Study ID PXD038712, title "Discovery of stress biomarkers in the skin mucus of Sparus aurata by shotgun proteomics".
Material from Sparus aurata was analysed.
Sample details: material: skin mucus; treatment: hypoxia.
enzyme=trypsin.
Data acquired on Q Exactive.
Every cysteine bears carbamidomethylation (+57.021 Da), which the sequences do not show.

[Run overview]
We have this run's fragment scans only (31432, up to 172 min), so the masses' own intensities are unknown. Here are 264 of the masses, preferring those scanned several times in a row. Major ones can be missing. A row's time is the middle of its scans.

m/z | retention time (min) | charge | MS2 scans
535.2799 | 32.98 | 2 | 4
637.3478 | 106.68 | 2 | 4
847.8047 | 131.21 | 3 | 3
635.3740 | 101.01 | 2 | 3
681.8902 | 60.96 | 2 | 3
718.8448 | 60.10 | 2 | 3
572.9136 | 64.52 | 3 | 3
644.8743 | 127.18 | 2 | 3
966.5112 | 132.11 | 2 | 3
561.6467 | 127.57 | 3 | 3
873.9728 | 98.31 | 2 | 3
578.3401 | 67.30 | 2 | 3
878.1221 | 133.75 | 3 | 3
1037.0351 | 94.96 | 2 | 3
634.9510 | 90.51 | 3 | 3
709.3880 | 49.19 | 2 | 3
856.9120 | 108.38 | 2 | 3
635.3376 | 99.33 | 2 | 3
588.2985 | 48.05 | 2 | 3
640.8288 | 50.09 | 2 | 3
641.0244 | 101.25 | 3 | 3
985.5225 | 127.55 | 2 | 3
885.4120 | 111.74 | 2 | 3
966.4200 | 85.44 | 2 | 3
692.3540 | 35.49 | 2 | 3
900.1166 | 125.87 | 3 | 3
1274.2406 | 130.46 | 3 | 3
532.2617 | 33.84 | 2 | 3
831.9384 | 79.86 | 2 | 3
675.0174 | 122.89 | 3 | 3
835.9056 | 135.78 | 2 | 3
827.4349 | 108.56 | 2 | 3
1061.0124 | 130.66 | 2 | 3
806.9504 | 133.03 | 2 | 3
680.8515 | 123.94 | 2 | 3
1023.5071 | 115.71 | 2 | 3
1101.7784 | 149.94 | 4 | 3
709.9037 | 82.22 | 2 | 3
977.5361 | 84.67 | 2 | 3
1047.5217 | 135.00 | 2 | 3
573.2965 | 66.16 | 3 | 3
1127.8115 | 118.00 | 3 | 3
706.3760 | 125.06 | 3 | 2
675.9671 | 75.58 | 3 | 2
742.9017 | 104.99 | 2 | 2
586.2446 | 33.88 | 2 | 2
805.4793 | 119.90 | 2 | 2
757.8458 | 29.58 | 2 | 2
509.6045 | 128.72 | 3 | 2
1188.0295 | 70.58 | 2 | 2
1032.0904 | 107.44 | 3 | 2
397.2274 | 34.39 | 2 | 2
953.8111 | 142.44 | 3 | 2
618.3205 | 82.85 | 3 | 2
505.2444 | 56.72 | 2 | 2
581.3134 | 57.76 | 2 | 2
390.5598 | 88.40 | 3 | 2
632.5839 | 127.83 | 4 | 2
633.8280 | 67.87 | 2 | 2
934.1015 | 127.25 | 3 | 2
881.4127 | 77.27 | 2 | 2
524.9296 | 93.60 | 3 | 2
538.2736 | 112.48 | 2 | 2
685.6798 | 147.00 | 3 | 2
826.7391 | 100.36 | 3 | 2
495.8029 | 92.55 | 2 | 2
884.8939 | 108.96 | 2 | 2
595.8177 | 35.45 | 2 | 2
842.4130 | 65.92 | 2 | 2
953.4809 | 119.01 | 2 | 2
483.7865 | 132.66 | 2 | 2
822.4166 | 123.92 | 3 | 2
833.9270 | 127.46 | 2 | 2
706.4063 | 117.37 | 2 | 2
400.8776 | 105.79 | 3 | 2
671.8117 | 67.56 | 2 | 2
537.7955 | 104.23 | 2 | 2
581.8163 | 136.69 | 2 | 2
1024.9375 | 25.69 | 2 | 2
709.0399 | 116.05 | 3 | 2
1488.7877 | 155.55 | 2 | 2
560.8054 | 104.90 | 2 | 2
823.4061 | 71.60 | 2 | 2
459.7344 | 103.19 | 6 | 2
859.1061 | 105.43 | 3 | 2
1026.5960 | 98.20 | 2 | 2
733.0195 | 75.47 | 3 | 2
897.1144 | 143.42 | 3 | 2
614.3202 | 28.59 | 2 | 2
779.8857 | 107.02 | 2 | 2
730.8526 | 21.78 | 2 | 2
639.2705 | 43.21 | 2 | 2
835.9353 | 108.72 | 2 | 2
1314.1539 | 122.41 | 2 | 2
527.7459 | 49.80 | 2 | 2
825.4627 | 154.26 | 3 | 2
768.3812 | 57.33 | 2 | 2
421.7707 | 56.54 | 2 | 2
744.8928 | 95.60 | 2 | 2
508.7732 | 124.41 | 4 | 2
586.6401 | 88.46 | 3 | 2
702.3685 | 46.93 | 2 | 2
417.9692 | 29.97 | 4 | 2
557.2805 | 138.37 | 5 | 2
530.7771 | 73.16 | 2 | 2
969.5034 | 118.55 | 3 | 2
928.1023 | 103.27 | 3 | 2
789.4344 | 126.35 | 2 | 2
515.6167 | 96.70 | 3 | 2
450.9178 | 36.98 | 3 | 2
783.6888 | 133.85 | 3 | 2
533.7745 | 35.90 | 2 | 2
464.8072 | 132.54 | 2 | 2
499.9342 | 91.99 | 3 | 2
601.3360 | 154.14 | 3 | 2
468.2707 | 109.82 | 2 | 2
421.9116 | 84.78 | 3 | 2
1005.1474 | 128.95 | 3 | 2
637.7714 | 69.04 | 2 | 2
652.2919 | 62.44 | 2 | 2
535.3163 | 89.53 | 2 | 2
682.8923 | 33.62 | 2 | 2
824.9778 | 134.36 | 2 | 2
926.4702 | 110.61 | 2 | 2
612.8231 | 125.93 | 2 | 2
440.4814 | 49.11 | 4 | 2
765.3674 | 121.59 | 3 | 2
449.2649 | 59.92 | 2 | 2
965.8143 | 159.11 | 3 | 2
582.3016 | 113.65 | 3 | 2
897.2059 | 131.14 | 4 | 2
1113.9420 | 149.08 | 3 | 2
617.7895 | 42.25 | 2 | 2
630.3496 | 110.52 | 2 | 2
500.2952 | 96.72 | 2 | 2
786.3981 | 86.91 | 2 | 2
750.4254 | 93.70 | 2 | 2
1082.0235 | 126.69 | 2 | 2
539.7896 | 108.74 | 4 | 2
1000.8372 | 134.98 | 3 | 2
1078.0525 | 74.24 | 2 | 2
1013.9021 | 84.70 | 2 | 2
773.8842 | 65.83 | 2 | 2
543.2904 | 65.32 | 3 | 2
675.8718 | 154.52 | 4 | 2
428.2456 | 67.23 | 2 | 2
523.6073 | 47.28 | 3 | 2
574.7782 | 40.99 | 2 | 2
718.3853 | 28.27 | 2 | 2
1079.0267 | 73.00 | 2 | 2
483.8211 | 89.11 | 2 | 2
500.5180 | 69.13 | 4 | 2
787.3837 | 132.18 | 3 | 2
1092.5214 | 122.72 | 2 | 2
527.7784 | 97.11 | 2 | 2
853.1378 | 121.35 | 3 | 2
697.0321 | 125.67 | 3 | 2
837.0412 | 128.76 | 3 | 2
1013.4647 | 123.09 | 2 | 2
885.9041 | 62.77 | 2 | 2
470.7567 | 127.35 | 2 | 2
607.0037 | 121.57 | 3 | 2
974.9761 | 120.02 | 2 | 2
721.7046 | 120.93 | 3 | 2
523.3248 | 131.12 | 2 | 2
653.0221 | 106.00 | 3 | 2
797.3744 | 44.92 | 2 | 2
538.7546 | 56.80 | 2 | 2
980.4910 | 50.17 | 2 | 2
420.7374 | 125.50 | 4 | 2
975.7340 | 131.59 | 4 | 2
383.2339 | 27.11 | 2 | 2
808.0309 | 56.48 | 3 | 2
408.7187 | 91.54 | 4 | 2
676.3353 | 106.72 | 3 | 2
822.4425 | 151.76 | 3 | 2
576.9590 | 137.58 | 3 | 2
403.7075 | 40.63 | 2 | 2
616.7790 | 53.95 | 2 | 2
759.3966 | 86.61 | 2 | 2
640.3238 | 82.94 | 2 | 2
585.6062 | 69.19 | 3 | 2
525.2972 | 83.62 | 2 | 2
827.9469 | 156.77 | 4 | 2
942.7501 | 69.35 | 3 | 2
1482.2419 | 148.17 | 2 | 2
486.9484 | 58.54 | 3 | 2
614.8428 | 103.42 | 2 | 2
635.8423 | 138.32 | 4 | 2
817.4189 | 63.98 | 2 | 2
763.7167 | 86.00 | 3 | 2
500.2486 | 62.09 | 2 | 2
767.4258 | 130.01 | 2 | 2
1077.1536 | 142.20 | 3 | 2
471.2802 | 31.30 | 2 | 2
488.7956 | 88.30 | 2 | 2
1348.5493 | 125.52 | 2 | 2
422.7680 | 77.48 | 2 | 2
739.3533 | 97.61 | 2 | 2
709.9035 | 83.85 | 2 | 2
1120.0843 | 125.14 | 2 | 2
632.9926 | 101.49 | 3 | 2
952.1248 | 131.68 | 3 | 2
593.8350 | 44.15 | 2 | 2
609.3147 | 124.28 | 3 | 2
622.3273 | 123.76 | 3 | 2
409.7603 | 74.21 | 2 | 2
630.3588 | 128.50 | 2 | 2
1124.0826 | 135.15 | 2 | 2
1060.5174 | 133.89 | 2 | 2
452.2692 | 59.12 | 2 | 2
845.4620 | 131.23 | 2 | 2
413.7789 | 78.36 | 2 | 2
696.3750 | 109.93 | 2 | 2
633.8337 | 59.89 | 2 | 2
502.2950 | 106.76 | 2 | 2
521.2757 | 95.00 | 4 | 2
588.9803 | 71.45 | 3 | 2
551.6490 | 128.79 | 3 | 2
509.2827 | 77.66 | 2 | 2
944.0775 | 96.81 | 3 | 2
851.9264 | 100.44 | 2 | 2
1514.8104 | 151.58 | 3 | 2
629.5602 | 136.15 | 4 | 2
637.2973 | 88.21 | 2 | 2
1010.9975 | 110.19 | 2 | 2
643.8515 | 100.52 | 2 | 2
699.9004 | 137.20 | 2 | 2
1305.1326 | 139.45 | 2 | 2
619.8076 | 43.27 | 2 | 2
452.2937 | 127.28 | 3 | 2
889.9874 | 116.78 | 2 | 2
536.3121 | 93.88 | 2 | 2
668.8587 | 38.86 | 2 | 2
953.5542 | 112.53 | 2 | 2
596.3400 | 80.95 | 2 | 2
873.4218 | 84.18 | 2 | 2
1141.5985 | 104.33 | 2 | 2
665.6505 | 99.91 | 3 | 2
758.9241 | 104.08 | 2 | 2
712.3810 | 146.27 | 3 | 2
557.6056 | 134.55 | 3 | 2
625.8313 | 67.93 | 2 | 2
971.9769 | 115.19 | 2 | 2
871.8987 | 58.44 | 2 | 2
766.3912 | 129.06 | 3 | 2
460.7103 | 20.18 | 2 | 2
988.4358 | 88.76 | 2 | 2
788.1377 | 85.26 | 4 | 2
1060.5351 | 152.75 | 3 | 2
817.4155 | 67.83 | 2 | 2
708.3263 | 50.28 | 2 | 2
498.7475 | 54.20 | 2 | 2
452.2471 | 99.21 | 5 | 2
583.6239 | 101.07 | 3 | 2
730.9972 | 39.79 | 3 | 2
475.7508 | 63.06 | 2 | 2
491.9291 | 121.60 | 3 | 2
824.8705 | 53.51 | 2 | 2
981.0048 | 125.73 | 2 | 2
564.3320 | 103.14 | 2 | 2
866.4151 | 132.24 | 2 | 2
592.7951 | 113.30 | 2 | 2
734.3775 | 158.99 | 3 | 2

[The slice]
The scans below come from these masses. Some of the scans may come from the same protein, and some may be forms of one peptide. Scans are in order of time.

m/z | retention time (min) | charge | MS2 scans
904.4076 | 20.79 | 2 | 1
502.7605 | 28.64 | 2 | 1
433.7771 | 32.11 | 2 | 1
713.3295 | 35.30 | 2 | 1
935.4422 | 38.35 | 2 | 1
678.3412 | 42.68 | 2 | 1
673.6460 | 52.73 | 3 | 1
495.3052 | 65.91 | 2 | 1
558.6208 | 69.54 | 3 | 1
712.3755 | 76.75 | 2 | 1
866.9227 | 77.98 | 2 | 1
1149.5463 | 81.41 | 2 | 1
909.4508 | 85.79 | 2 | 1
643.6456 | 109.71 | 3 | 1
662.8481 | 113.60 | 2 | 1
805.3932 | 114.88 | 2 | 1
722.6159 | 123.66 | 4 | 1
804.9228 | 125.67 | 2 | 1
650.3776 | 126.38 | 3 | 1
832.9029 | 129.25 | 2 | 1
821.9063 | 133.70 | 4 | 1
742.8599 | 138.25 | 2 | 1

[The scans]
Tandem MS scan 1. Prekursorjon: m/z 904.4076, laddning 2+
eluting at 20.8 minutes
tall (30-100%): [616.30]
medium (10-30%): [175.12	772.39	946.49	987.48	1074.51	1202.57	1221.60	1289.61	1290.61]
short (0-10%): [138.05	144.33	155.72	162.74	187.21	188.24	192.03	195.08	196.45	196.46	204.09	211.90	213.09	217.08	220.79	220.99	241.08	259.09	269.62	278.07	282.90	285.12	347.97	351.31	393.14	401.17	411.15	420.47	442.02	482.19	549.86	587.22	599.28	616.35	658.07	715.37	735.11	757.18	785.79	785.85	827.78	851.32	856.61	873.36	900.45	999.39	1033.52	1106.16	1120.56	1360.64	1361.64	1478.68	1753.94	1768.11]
Annotation: -
Shortlist: no peptide assigned

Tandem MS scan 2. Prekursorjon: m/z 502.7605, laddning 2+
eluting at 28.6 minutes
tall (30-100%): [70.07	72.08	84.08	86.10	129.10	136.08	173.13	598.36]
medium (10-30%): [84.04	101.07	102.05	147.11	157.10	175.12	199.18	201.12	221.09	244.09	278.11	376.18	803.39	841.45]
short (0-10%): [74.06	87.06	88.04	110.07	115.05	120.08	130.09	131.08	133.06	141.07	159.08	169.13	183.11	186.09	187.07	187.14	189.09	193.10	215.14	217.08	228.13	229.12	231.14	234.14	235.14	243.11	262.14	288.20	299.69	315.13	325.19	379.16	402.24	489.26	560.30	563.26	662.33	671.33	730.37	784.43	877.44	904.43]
Annotation: 70.07 Imm-P, 72.08 Imm-V, 84.04 Imm-E-H2O, 101.07 Imm-Q, 102.05 Imm-E, 136.08 Imm-Y, 175.12 y1, 193.10 a2, 221.09 b2, 244.09 int(GGE), 278.11 b3, 299.69 y5++, 325.19 int(PVQ), 402.24 y3, 598.36 y5, 784.43 y7, 841.45 y8
Shortlist:
* YGGEPVQVR - 0.99
Source protein: Advillin (AVIL, A0A671YD41)

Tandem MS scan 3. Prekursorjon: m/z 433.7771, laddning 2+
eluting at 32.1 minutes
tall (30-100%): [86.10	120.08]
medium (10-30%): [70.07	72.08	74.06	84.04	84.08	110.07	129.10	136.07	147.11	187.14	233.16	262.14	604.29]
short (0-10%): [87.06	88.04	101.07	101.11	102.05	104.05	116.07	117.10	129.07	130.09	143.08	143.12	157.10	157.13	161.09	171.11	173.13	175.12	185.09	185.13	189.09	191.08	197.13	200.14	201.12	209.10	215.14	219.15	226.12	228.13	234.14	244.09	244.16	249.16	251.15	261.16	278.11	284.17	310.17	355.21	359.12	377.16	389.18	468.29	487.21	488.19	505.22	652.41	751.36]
Annotation: 74.06 a1, 84.08 Imm-K-NH3, 86.10 Imm-L/I, 101.11 Imm-K, 110.07 Imm-H, 129.10 y1-H2O, 130.09 y1-NH3, 147.11 y1, 187.14 a2, 197.13 b2-H2O, 215.14 b2, 284.17 y2, 355.21 y3, 468.29 y4, 652.41 y6
Shortlist:
* TLALIAHK - 0.99
Source protein: RNA helicase (DDX39A, A0A671VHE6)

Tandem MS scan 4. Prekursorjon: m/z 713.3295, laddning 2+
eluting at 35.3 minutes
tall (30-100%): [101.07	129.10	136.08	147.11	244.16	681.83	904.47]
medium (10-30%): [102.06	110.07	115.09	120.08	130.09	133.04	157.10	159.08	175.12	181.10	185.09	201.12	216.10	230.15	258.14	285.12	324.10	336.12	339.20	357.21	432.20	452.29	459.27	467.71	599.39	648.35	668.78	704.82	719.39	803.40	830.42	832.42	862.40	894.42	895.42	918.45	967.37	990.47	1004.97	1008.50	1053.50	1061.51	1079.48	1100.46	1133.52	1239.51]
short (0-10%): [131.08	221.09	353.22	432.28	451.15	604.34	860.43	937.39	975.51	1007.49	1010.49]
Annotation: 101.07 Imm-Q, 129.10 y1-H2O, 130.09 y1-NH3, 136.08 Imm-Y, 147.11 y1, 221.09 b2, 336.12 b3, 432.28 y4, 451.15 b4, 648.35 y6, 704.82 parent-NH3++, 719.39 y7, 830.42 y8-NH3, 904.47 y9, 975.51 y10
Shortlist:
* YGDDAGQATDTALK - 0.99
Source protein: Spartin a (SPART, A0A671WUU1)

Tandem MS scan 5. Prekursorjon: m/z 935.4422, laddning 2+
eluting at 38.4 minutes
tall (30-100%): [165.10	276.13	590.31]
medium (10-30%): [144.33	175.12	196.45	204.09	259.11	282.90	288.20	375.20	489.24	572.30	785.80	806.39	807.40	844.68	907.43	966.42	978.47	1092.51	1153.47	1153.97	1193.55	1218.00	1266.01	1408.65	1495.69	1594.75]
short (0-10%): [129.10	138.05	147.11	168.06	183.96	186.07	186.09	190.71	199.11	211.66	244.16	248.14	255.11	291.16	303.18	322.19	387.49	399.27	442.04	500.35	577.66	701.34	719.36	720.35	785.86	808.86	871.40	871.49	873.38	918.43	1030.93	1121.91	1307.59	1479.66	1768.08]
Annotation: 129.10 y1-H2O, 147.11 y1, 186.09 int(NA), 199.11 int(PT), 248.14 a2, 259.11 b2-NH3, 276.13 b2, 291.16 y3, 375.20 b3, 572.30 y6-H2O, 590.31 y6, 701.34 y7-H2O, 719.36 y7, 806.39 y8, 907.43 y9, 978.47 y10, 1092.51 y11, 1193.55 y12, 1307.59 y13, 1408.65 y14, 1495.69 y15, 1594.75 y16
Shortlist:
* FQVSTNTNATSEPTTGSK - 0.99
Source protein: non-specific serine/threonine protein kinase (LOC115587370, A0A671Y7C9)

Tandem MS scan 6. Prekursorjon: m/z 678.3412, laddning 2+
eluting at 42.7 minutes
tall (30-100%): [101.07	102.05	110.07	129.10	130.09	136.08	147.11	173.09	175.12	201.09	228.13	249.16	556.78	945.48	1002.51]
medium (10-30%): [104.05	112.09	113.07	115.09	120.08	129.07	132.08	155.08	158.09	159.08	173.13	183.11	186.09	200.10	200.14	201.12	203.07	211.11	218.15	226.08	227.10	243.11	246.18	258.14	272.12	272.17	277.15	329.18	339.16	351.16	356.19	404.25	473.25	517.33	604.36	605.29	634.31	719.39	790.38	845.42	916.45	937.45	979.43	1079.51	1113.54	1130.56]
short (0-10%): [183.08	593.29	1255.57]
Annotation: 101.07 Imm-Q, 110.07 Imm-H, 120.08 Imm-F, 129.10 y1-H2O, 130.09 y1-NH3, 136.08 Imm-Y, 147.11 y1, 200.14 y2-H2O, 201.12 y2-NH3, 218.15 y2, 249.16 a2, 277.15 b2, 329.18 y3-NH3, 605.29 b11++, 845.42 y8, 916.45 y9, 1079.51 y10
Shortlist:
* LYYASGHAFQAK - 0.90
Source protein: Protein kinase C iota type (PRKCI, A0A671Z1P6)

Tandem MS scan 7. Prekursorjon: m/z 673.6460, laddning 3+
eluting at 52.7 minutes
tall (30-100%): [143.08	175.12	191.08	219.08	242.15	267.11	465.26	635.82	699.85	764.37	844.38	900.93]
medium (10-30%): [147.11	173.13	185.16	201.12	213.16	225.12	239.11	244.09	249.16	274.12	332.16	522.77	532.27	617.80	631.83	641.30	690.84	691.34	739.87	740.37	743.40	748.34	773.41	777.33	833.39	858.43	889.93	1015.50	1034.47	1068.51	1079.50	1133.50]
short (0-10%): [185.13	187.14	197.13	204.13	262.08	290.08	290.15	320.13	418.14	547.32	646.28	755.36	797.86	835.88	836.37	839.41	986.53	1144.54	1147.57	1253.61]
Annotation: 175.12 y1, 191.08 a2, 219.08 b2, 262.08 int(CE-CO), 274.12 int(LC), 290.08 int(CE), 332.16 b3, 418.14 int(CEQ), 465.26 y8++, 522.77 y9++, 547.32 y5, 635.82 y11++, 690.84 y12-H2O++, 691.34 y12-NH3++, 699.85 y12++, 755.36 y13-H2O++, 764.37 y13++, 773.41 y7, 835.88 y14-NH3++, 836.37 y14-NH3++ isotope, 844.38 y14++, 900.93 y15++, 1253.61 y11-NH3
Shortlist:
* SMLCEQPEDRPEASTLR - 0.99
Source protein: Eukaryotic translation initiation factor 2-alpha kinase 2 (A0A671VI40)
Apparently also in the isolation window: LQIASDENYKDPSNLQGK [z=3] - 147.11 y1, 204.13 y2, 242.15 b2, 743.40 y7, 858.43 y8, 986.53 y9, 1034.47 b9

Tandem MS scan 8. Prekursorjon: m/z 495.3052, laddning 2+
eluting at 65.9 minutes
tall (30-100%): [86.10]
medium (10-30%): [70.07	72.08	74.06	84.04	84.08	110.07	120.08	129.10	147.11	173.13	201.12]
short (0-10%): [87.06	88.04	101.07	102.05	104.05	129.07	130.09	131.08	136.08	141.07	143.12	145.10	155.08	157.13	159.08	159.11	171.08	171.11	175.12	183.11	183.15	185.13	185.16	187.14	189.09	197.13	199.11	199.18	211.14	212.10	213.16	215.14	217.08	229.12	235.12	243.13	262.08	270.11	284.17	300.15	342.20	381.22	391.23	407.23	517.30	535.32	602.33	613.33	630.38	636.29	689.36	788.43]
Annotation: 70.07 Imm-P, 84.08 Imm-K-NH3, 86.10 Imm-L/I, 88.04 Imm-D, 129.10 y1-H2O, 130.09 y1-NH3, 136.08 Imm-Y, 147.11 y1, 201.12 a2, 229.12 b2, 342.20 b3, 407.23 y3, 535.32 y4
Shortlist:
* LDLLKPYK - 0.98
Source protein: Fucolectin tachylectin-4 pentraxin-1 domain-containing protein (A0A671XPW7)

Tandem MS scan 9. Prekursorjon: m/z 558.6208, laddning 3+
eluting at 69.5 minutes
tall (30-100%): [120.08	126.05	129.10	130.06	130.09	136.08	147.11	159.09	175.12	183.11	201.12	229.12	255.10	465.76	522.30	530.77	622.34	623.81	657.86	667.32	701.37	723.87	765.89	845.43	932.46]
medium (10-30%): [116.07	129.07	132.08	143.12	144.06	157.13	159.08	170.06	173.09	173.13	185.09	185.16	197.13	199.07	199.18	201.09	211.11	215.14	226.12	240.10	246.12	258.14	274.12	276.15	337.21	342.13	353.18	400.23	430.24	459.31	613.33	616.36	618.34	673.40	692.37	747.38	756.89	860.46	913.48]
Annotation: 116.07 a1, 144.06 b1, 175.12 y1, 255.10 b2-H2O, 337.21 y5++, 342.13 b3-H2O, 400.23 int(DRK), 430.24 y7++, 459.31 y3, 465.76 y8++, 522.30 y9++, 613.33 y11-H2O++, 622.34 y11++, 657.86 y12++, 673.40 y5, 692.37 y13-H2O++, 701.37 y13++, 756.89 y14-H2O++, 765.89 y14++, 913.48 y8-NH3
Shortlist:
* (ac)-TESAEAIAADVDRKR - 0.99
Source protein: DELTA-sagatoxin-Srs1a-like (apnl, A0A671XUX8)

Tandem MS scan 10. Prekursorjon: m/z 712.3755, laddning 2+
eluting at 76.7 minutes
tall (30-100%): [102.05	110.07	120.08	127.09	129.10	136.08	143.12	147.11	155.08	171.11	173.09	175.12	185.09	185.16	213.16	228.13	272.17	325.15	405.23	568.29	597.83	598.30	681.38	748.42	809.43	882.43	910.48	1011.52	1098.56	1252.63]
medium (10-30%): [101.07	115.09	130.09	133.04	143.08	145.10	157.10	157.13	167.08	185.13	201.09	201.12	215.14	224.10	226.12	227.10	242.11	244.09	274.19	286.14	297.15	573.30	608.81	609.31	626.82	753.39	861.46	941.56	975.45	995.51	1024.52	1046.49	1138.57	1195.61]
Annotation: 129.10 y1-H2O, 130.09 y1-NH3, 136.08 Imm-Y, 145.10 a2, 147.11 y1, 155.08 b2-H2O, 173.09 b2, 861.46 y8, 1024.52 y9, 1138.57 y10
Shortlist:
* TALNYTLDSANIK - 0.90
Source protein: WASH complex subunit 5 (WASHC5, A0A671X7K2)
Apparently also in the isolation window: AVGPSTTQLYMVR [z=2] - 171.11 b2, 175.12 y1, 228.13 b3, 274.19 y2, 405.23 y3, 568.29 y4, 809.43 y6, 910.48 y7, 1011.52 y8, 1098.56 y9, 1195.61 y10, 1252.63 y11

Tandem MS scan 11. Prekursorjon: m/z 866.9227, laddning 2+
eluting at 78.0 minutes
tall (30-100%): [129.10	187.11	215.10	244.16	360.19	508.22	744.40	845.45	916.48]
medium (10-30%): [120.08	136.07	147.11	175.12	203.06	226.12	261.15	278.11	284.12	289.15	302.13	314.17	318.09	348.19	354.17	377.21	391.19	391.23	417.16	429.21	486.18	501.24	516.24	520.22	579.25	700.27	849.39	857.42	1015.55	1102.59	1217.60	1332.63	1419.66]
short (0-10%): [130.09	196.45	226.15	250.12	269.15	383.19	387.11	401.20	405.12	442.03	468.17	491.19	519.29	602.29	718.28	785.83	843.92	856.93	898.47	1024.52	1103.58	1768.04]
Annotation: 120.08 Imm-F, 129.10 y1-H2O, 130.09 y1-NH3, 147.11 y1, 187.11 a2, 203.06 int(SD), 215.10 b2, 226.12 int(PQ), 226.15 y2-H2O, 244.16 y2, 284.12 int(VSD-H2O), 302.13 int(VSD), 314.17 b3, 318.09 int(SDD), 354.17 int(PQQ), 383.19 b4-H2O, 391.23 y3, 401.20 b4, 405.12 int(SDDS), 417.16 int(VSDD), 501.24 int(PQQF), 519.29 y4, 700.27 b7-H2O, 718.28 b7, 744.40 y6, 845.45 y7, 898.47 y8-H2O, 916.48 y8, 1015.55 y9, 1102.59 y10, 1217.60 y11, 1332.63 y12, 1419.66 y13
Shortlist:
* DVVSDDSVATPQQFPK - 0.99
Source protein: Thioredoxin reductase 1, cytoplasmic (TXNRD1, A0A671WLF3)

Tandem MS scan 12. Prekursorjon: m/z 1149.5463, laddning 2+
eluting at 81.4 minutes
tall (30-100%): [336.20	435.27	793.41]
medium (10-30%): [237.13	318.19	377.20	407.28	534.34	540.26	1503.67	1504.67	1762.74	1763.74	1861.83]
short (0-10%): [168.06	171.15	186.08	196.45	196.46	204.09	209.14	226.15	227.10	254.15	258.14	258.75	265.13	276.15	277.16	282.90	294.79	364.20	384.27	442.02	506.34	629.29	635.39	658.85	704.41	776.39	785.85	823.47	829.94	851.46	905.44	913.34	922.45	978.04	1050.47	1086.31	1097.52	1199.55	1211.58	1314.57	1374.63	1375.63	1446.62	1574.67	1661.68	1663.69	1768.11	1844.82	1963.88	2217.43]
Annotation: -
Shortlist: no confident match

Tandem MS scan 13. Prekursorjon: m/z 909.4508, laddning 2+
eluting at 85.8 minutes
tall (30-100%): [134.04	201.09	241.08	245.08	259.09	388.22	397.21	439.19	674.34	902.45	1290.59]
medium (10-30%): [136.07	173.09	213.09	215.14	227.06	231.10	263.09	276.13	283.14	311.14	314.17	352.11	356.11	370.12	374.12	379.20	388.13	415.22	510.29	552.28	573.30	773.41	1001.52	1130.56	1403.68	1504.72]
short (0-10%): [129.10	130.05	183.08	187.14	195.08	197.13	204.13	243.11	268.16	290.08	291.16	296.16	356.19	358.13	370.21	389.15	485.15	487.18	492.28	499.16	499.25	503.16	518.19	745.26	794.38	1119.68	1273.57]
Annotation: 129.10 y1-H2O, 173.09 a2, 183.08 b2-H2O, 187.14 int(LT-CO), 197.13 int(LT-H2O), 201.09 b2, 204.13 y2, 215.14 int(LT), 290.08 int(CE), 291.16 y3, 296.16 b3-H2O, 314.17 b3, 370.21 y4-H2O, 388.22 y4, 389.15 int(CEV), 397.21 b4-H2O, 415.22 b4, 499.25 y5-NH3, 510.29 b5-H2O, 518.19 int(CEVE), 573.30 y6, 674.34 y7, 773.41 y8, 902.45 y9, 1001.52 y10, 1130.56 y11, 1273.57 y12-NH3, 1290.59 y12, 1403.68 y13, 1504.72 y14
Shortlist:
* EALTLCEVEVTGQPSGK - 0.99
Source protein: Fucolectin tachylectin-4 pentraxin-1 domain-containing protein (A0A671XPW7)

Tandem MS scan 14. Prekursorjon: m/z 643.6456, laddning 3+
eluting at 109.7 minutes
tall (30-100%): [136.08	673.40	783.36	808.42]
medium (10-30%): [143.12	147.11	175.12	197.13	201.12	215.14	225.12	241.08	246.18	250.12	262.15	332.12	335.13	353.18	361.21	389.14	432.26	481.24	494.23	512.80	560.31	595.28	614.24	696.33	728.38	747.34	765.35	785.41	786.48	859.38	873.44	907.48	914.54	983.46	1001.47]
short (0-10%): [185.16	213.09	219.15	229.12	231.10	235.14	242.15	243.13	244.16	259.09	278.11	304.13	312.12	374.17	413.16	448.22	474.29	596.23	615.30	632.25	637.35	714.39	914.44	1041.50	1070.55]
Annotation: 136.08 Imm-Y, 147.11 y1, 231.10 a2, 241.08 b2-H2O, 246.18 y2, 259.09 b2, 312.12 b3-H2O, 335.13 int(GNY), 361.21 y3, 413.16 b4-H2O, 448.22 int(GINY), 474.29 y4, 614.24 b7-H2O, 632.25 b7, 637.35 y5, 808.42 y7, 859.38 b9, 907.48 y8, 1070.55 y9
Shortlist:
* EEATGSGINYVGNYLDVK - 0.99
Source protein: DELTA-sagatoxin-Srs1a-like (apnl, A0A671XUX8)

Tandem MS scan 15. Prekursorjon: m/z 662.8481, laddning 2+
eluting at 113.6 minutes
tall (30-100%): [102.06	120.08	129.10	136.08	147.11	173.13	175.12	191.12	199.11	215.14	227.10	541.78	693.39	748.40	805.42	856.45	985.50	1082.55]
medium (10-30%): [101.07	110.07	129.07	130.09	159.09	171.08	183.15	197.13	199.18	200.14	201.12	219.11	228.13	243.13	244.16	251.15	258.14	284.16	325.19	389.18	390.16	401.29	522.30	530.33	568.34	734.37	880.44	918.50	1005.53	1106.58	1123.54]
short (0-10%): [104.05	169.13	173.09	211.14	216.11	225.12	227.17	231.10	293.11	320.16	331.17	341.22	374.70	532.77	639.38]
Annotation: 102.06 Imm-E, 120.08 Imm-F, 191.12 a2, 219.11 b2, 258.14 int(SLG), 320.16 b3, 374.70 y6++, 389.18 b4-H2O, 522.30 y4, 748.40 y6, 805.42 y7, 918.50 y8, 985.50 b10-H2O, 1005.53 y9, 1106.58 y10
Shortlist:
* FATSLGPELSRF - 0.99
Source protein: BAR/IMD domain-containing adapter protein 2 (BAIAP2, A0A671Z0J7)

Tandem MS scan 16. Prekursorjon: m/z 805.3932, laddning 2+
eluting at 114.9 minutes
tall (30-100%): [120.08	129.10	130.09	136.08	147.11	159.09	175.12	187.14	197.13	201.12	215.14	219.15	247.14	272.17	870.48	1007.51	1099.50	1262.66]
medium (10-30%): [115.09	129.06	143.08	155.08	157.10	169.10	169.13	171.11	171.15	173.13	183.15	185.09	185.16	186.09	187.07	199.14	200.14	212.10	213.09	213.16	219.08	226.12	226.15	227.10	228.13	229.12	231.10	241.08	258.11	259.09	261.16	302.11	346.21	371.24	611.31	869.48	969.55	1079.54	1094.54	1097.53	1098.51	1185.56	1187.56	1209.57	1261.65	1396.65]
Annotation: 136.08 Imm-Y, 159.09 Imm-W, 175.12 y1, 187.14 a2, 197.13 b2-H2O, 215.14 b2, 611.31 y5, 1007.51 y9, 1094.54 y10, 1209.57 y11
Shortlist:
* ITWDSPEGIVSSYR - 0.99
Source protein: Fibronectin (FN1, A0A671V8G0)

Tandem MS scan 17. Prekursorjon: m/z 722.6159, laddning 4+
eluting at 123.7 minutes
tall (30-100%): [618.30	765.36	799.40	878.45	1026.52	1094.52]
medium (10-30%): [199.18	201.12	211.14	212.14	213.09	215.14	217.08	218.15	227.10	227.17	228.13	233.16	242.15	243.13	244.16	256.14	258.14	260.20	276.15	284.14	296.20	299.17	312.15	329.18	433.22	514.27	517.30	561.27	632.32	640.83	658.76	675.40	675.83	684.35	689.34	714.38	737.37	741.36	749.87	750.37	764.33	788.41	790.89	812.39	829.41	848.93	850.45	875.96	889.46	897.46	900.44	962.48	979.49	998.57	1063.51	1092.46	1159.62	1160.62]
Annotation: 201.12 y2-NH3, 213.09 int(DP), 215.14 int(IT), 217.08 int(TD), 218.15 y2, 258.14 int(TVG), 296.20 int(PVV), 312.15 int(DPV), 329.18 y3-H2O, 433.22 b3, 514.27 int(PVVMS), 517.30 y5, 561.27 b4, 618.30 b5, 632.32 y6, 640.83 y12++, 675.83 y13-NH3++, 684.35 y13++, 689.34 y7, 737.37 a6, 741.36 y14-NH3++, 749.87 y14++, 750.37 y14++ isotope, 765.36 b6, 788.41 y8, 790.89 y15-NH3++, 799.40 y15++, 848.93 y16++, 850.45 a7, 878.45 b7, 889.46 y9, 897.46 y17++, 979.49 b8, 1026.52 y10, 1094.52 b9
Shortlist:
* RFEQGFITDPVVMSPR(cit)HTVGDVAEAK - 0.90
Source protein: Inosine-5'-monophosphate dehydrogenase (IMPDH, A0A671VQF1)

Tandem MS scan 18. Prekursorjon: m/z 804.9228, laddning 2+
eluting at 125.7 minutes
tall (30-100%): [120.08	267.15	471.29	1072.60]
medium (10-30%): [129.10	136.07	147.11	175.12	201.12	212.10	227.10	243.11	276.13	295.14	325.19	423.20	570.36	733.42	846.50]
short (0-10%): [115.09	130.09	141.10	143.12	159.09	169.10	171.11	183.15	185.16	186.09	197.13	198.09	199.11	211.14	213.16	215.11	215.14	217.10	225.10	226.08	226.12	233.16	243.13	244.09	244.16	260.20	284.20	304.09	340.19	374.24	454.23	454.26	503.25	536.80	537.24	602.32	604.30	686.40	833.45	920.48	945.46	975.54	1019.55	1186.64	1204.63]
Annotation: 120.08 Imm-F, 129.10 y1-H2O, 130.09 y1-NH3, 136.07 Imm-Y, 147.11 y1, 197.13 int(VP), 199.11 int(PE-CO), 212.10 int(NP), 215.11 int(QN-CO), 215.14 int(EL-CO), 227.10 int(PE), 243.11 int(QN), 243.13 int(EL), 260.20 y2, 267.15 a2, 276.13 int(FQ), 295.14 b2, 325.19 int(PNL), 340.19 int(PEL), 374.24 y3, 423.20 b3, 454.23 int(NPEL), 454.26 y4-NH3, 471.29 y4, 503.25 int(PELY), 536.80 y9++, 537.24 b4, 570.36 y5, 602.32 int(PELYV), 733.42 y6, 846.50 y7, 975.54 y8, 1072.60 y9, 1186.64 y10
Shortlist:
* FFQNPELYVPNLK - 0.99
Source protein: DCN1-like protein (DCUN1D1, A0A671TY63)

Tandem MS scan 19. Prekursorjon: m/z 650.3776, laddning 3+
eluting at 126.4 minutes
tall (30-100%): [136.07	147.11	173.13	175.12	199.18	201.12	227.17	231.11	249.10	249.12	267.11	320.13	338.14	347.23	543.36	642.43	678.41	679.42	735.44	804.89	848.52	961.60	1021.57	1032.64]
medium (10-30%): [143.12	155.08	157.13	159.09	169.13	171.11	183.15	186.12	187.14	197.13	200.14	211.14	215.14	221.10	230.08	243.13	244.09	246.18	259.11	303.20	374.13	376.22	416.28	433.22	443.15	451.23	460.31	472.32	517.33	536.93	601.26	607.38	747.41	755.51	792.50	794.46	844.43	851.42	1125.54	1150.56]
Annotation: 175.12 y1, 186.12 b2, 472.32 y4, 543.36 y5, 642.43 y6, 755.51 y7
Shortlist:
* GKLPIVNNNDELVAIIAR - 0.90
Source protein: Inosine-5'-monophosphate dehydrogenase (IMPDH, A0A671VQF1)

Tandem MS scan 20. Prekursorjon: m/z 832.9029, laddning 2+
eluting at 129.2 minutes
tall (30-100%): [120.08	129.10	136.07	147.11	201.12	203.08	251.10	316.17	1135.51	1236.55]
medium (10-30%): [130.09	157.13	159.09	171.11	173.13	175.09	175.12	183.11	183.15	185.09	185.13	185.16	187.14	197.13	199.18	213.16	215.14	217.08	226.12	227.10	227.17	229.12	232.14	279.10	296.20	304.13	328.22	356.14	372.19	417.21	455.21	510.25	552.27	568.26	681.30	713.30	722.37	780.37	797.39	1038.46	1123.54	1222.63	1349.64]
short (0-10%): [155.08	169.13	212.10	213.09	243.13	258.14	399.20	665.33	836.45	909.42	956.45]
Annotation: 120.08 Imm-F, 129.10 y1-H2O, 130.09 y1-NH3, 147.11 y1, 175.09 a2, 203.08 b2, 258.14 y2-H2O, 316.17 b3, 328.22 int(LLT), 356.14 int(PEE), 455.21 y7++, 552.27 y4, 568.26 y9++, 681.30 y5, 713.30 int(PEEVEE), 780.37 y6, 909.42 y7, 1038.46 y8, 1135.51 y9, 1236.55 y10, 1349.64 y11
Shortlist:
* MALLTPEEVEEFEK - 0.90
Source protein: Probable E3 ubiquitin-protein ligase ARI5 (LOC115590555, A0A671UYL0)

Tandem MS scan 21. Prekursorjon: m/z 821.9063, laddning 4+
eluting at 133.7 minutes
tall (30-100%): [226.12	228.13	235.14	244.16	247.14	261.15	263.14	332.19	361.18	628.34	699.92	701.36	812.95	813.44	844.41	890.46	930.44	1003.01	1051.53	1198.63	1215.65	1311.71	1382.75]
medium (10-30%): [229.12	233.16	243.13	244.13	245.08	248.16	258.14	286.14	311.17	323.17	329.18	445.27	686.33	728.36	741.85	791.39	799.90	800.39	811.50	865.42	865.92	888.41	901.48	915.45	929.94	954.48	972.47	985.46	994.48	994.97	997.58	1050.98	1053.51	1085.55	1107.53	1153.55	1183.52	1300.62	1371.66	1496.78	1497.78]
Annotation: 235.14 a2, 248.16 y2, 263.14 b2, 323.17 int(PPQ), 701.36 y18+++, 888.41 b8-H2O, 890.46 y15++, 954.48 y16++, 985.46 y8, 1003.01 y17++, 1051.53 y18++, 1183.52 b10
Shortlist:
* VYLENGETYNPPQPTVRPLMTEVCTFTK - 0.90
Source protein: DELTA-sagatoxin-Srs1a-like (apnl, A0A671XUX8)
Apparently also in the isolation window: LNTVSMWVQLQVPK [z=2] - 228.13 b2, 244.16 y2, 329.18 b3, 811.50 y7, 997.58 y8, 1215.65 y10, 1496.78 b13

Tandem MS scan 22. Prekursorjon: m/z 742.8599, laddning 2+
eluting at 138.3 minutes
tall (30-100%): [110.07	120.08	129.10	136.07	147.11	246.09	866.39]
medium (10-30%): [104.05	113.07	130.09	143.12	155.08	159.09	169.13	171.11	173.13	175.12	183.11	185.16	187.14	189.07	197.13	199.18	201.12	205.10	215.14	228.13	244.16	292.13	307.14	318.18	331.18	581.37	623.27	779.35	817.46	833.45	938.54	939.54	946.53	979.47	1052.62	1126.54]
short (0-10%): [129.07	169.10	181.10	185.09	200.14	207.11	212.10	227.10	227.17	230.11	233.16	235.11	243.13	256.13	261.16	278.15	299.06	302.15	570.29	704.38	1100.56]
Annotation: 104.05 Imm-M, 120.08 Imm-F, 129.10 y1-H2O, 130.09 y1-NH3, 147.11 y1, 189.07 b2, 246.09 b3, 278.15 y2, 302.15 int(MGL), 318.18 int(GLF), 623.27 y5, 779.35 y7, 866.39 y8, 979.47 y9, 1126.54 y10
Shortlist:
* GMGLFLSGVTDEMK - 0.99
Source protein: Presequence protease, mitochondrial (PITRM1, A0A671YWV9)

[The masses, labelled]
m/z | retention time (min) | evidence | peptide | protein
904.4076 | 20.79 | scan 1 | unknown | -
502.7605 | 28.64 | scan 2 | YGGEPVQVR | AVIL
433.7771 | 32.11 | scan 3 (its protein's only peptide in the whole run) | TLALIAHK | DDX39A (rests on one peptide)
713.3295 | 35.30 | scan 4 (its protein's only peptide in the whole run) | YGDDAGQATDTALK | SPART (rests on one peptide)
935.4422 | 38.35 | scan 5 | FQVSTNTNATSEPTTGSK | non-specific serine/threonine protein kinase (A0A671Y7C9)
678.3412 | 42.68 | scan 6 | LYYASGHAFQAK | PRKCI
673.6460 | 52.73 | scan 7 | SMLCEQPEDRPEASTLR | Eukaryotic translation initiation factor 2-alpha kinase 2 (A0A671VI40)
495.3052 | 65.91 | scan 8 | LDLLKPYK | Fucolectin tachylectin-4 pentraxin-1 domain-containing protein (A0A671XPW7)
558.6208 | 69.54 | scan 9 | (ac)-TESAEAIAADVDRKR | apnl
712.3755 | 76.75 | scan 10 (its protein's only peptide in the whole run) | TALNYTLDSANIK | WASHC5 (rests on one peptide)
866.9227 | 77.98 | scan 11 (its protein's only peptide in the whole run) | DVVSDDSVATPQQFPK | TXNRD1 (rests on one peptide)
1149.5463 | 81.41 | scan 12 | unknown | -
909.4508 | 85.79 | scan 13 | EALTLCEVEVTGQPSGK | Fucolectin tachylectin-4 pentraxin-1 domain-containing protein (A0A671XPW7)
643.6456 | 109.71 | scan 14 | EEATGSGINYVGNYLDVK | apnl
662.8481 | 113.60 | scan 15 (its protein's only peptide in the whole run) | FATSLGPELSRF | BAIAP2 (rests on one peptide)
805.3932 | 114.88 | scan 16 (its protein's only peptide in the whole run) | ITWDSPEGIVSSYR | FN1 (rests on one peptide)
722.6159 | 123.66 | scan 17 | RFEQGFITDPVVMSPR(cit)HTVGDVAEAK | IMPDH
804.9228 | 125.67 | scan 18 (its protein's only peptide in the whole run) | FFQNPELYVPNLK | DCUN1D1 (rests on one peptide)
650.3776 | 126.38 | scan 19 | GKLPIVNNNDELVAIIAR | IMPDH
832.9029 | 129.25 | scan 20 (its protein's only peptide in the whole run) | MALLTPEEVEEFEK | Probable E3 ubiquitin-protein ligase ARI5 (A0A671UYL0) (rests on one peptide)
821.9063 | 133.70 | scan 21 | VYLENGETYNPPQPTVRPLMTEVCTFTK | apnl
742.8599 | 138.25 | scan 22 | GMGLFLSGVTDEMK | PITRM1

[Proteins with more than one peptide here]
- Scans 8 and 13: 2 peptides of Fucolectin tachylectin-4 pentraxin-1 domain-containing protein (A0A671XPW7). These scans cover residues 71-78 and 149-165 of its 322 residues.
- Scans 9, 14 and 21: 3 peptides of DELTA-sagatoxin-Srs1a-like (apnl, A0A671XUX8). These scans cover residues 2-16, 36-63 and 141-158 of its 186 residues.
- Scans 17 and 19: 2 peptides of Inosine-5'-monophosphate dehydrogenase (IMPDH, A0A671VQF1). These scans cover residues 207-232 and 305-322 of its 612 residues.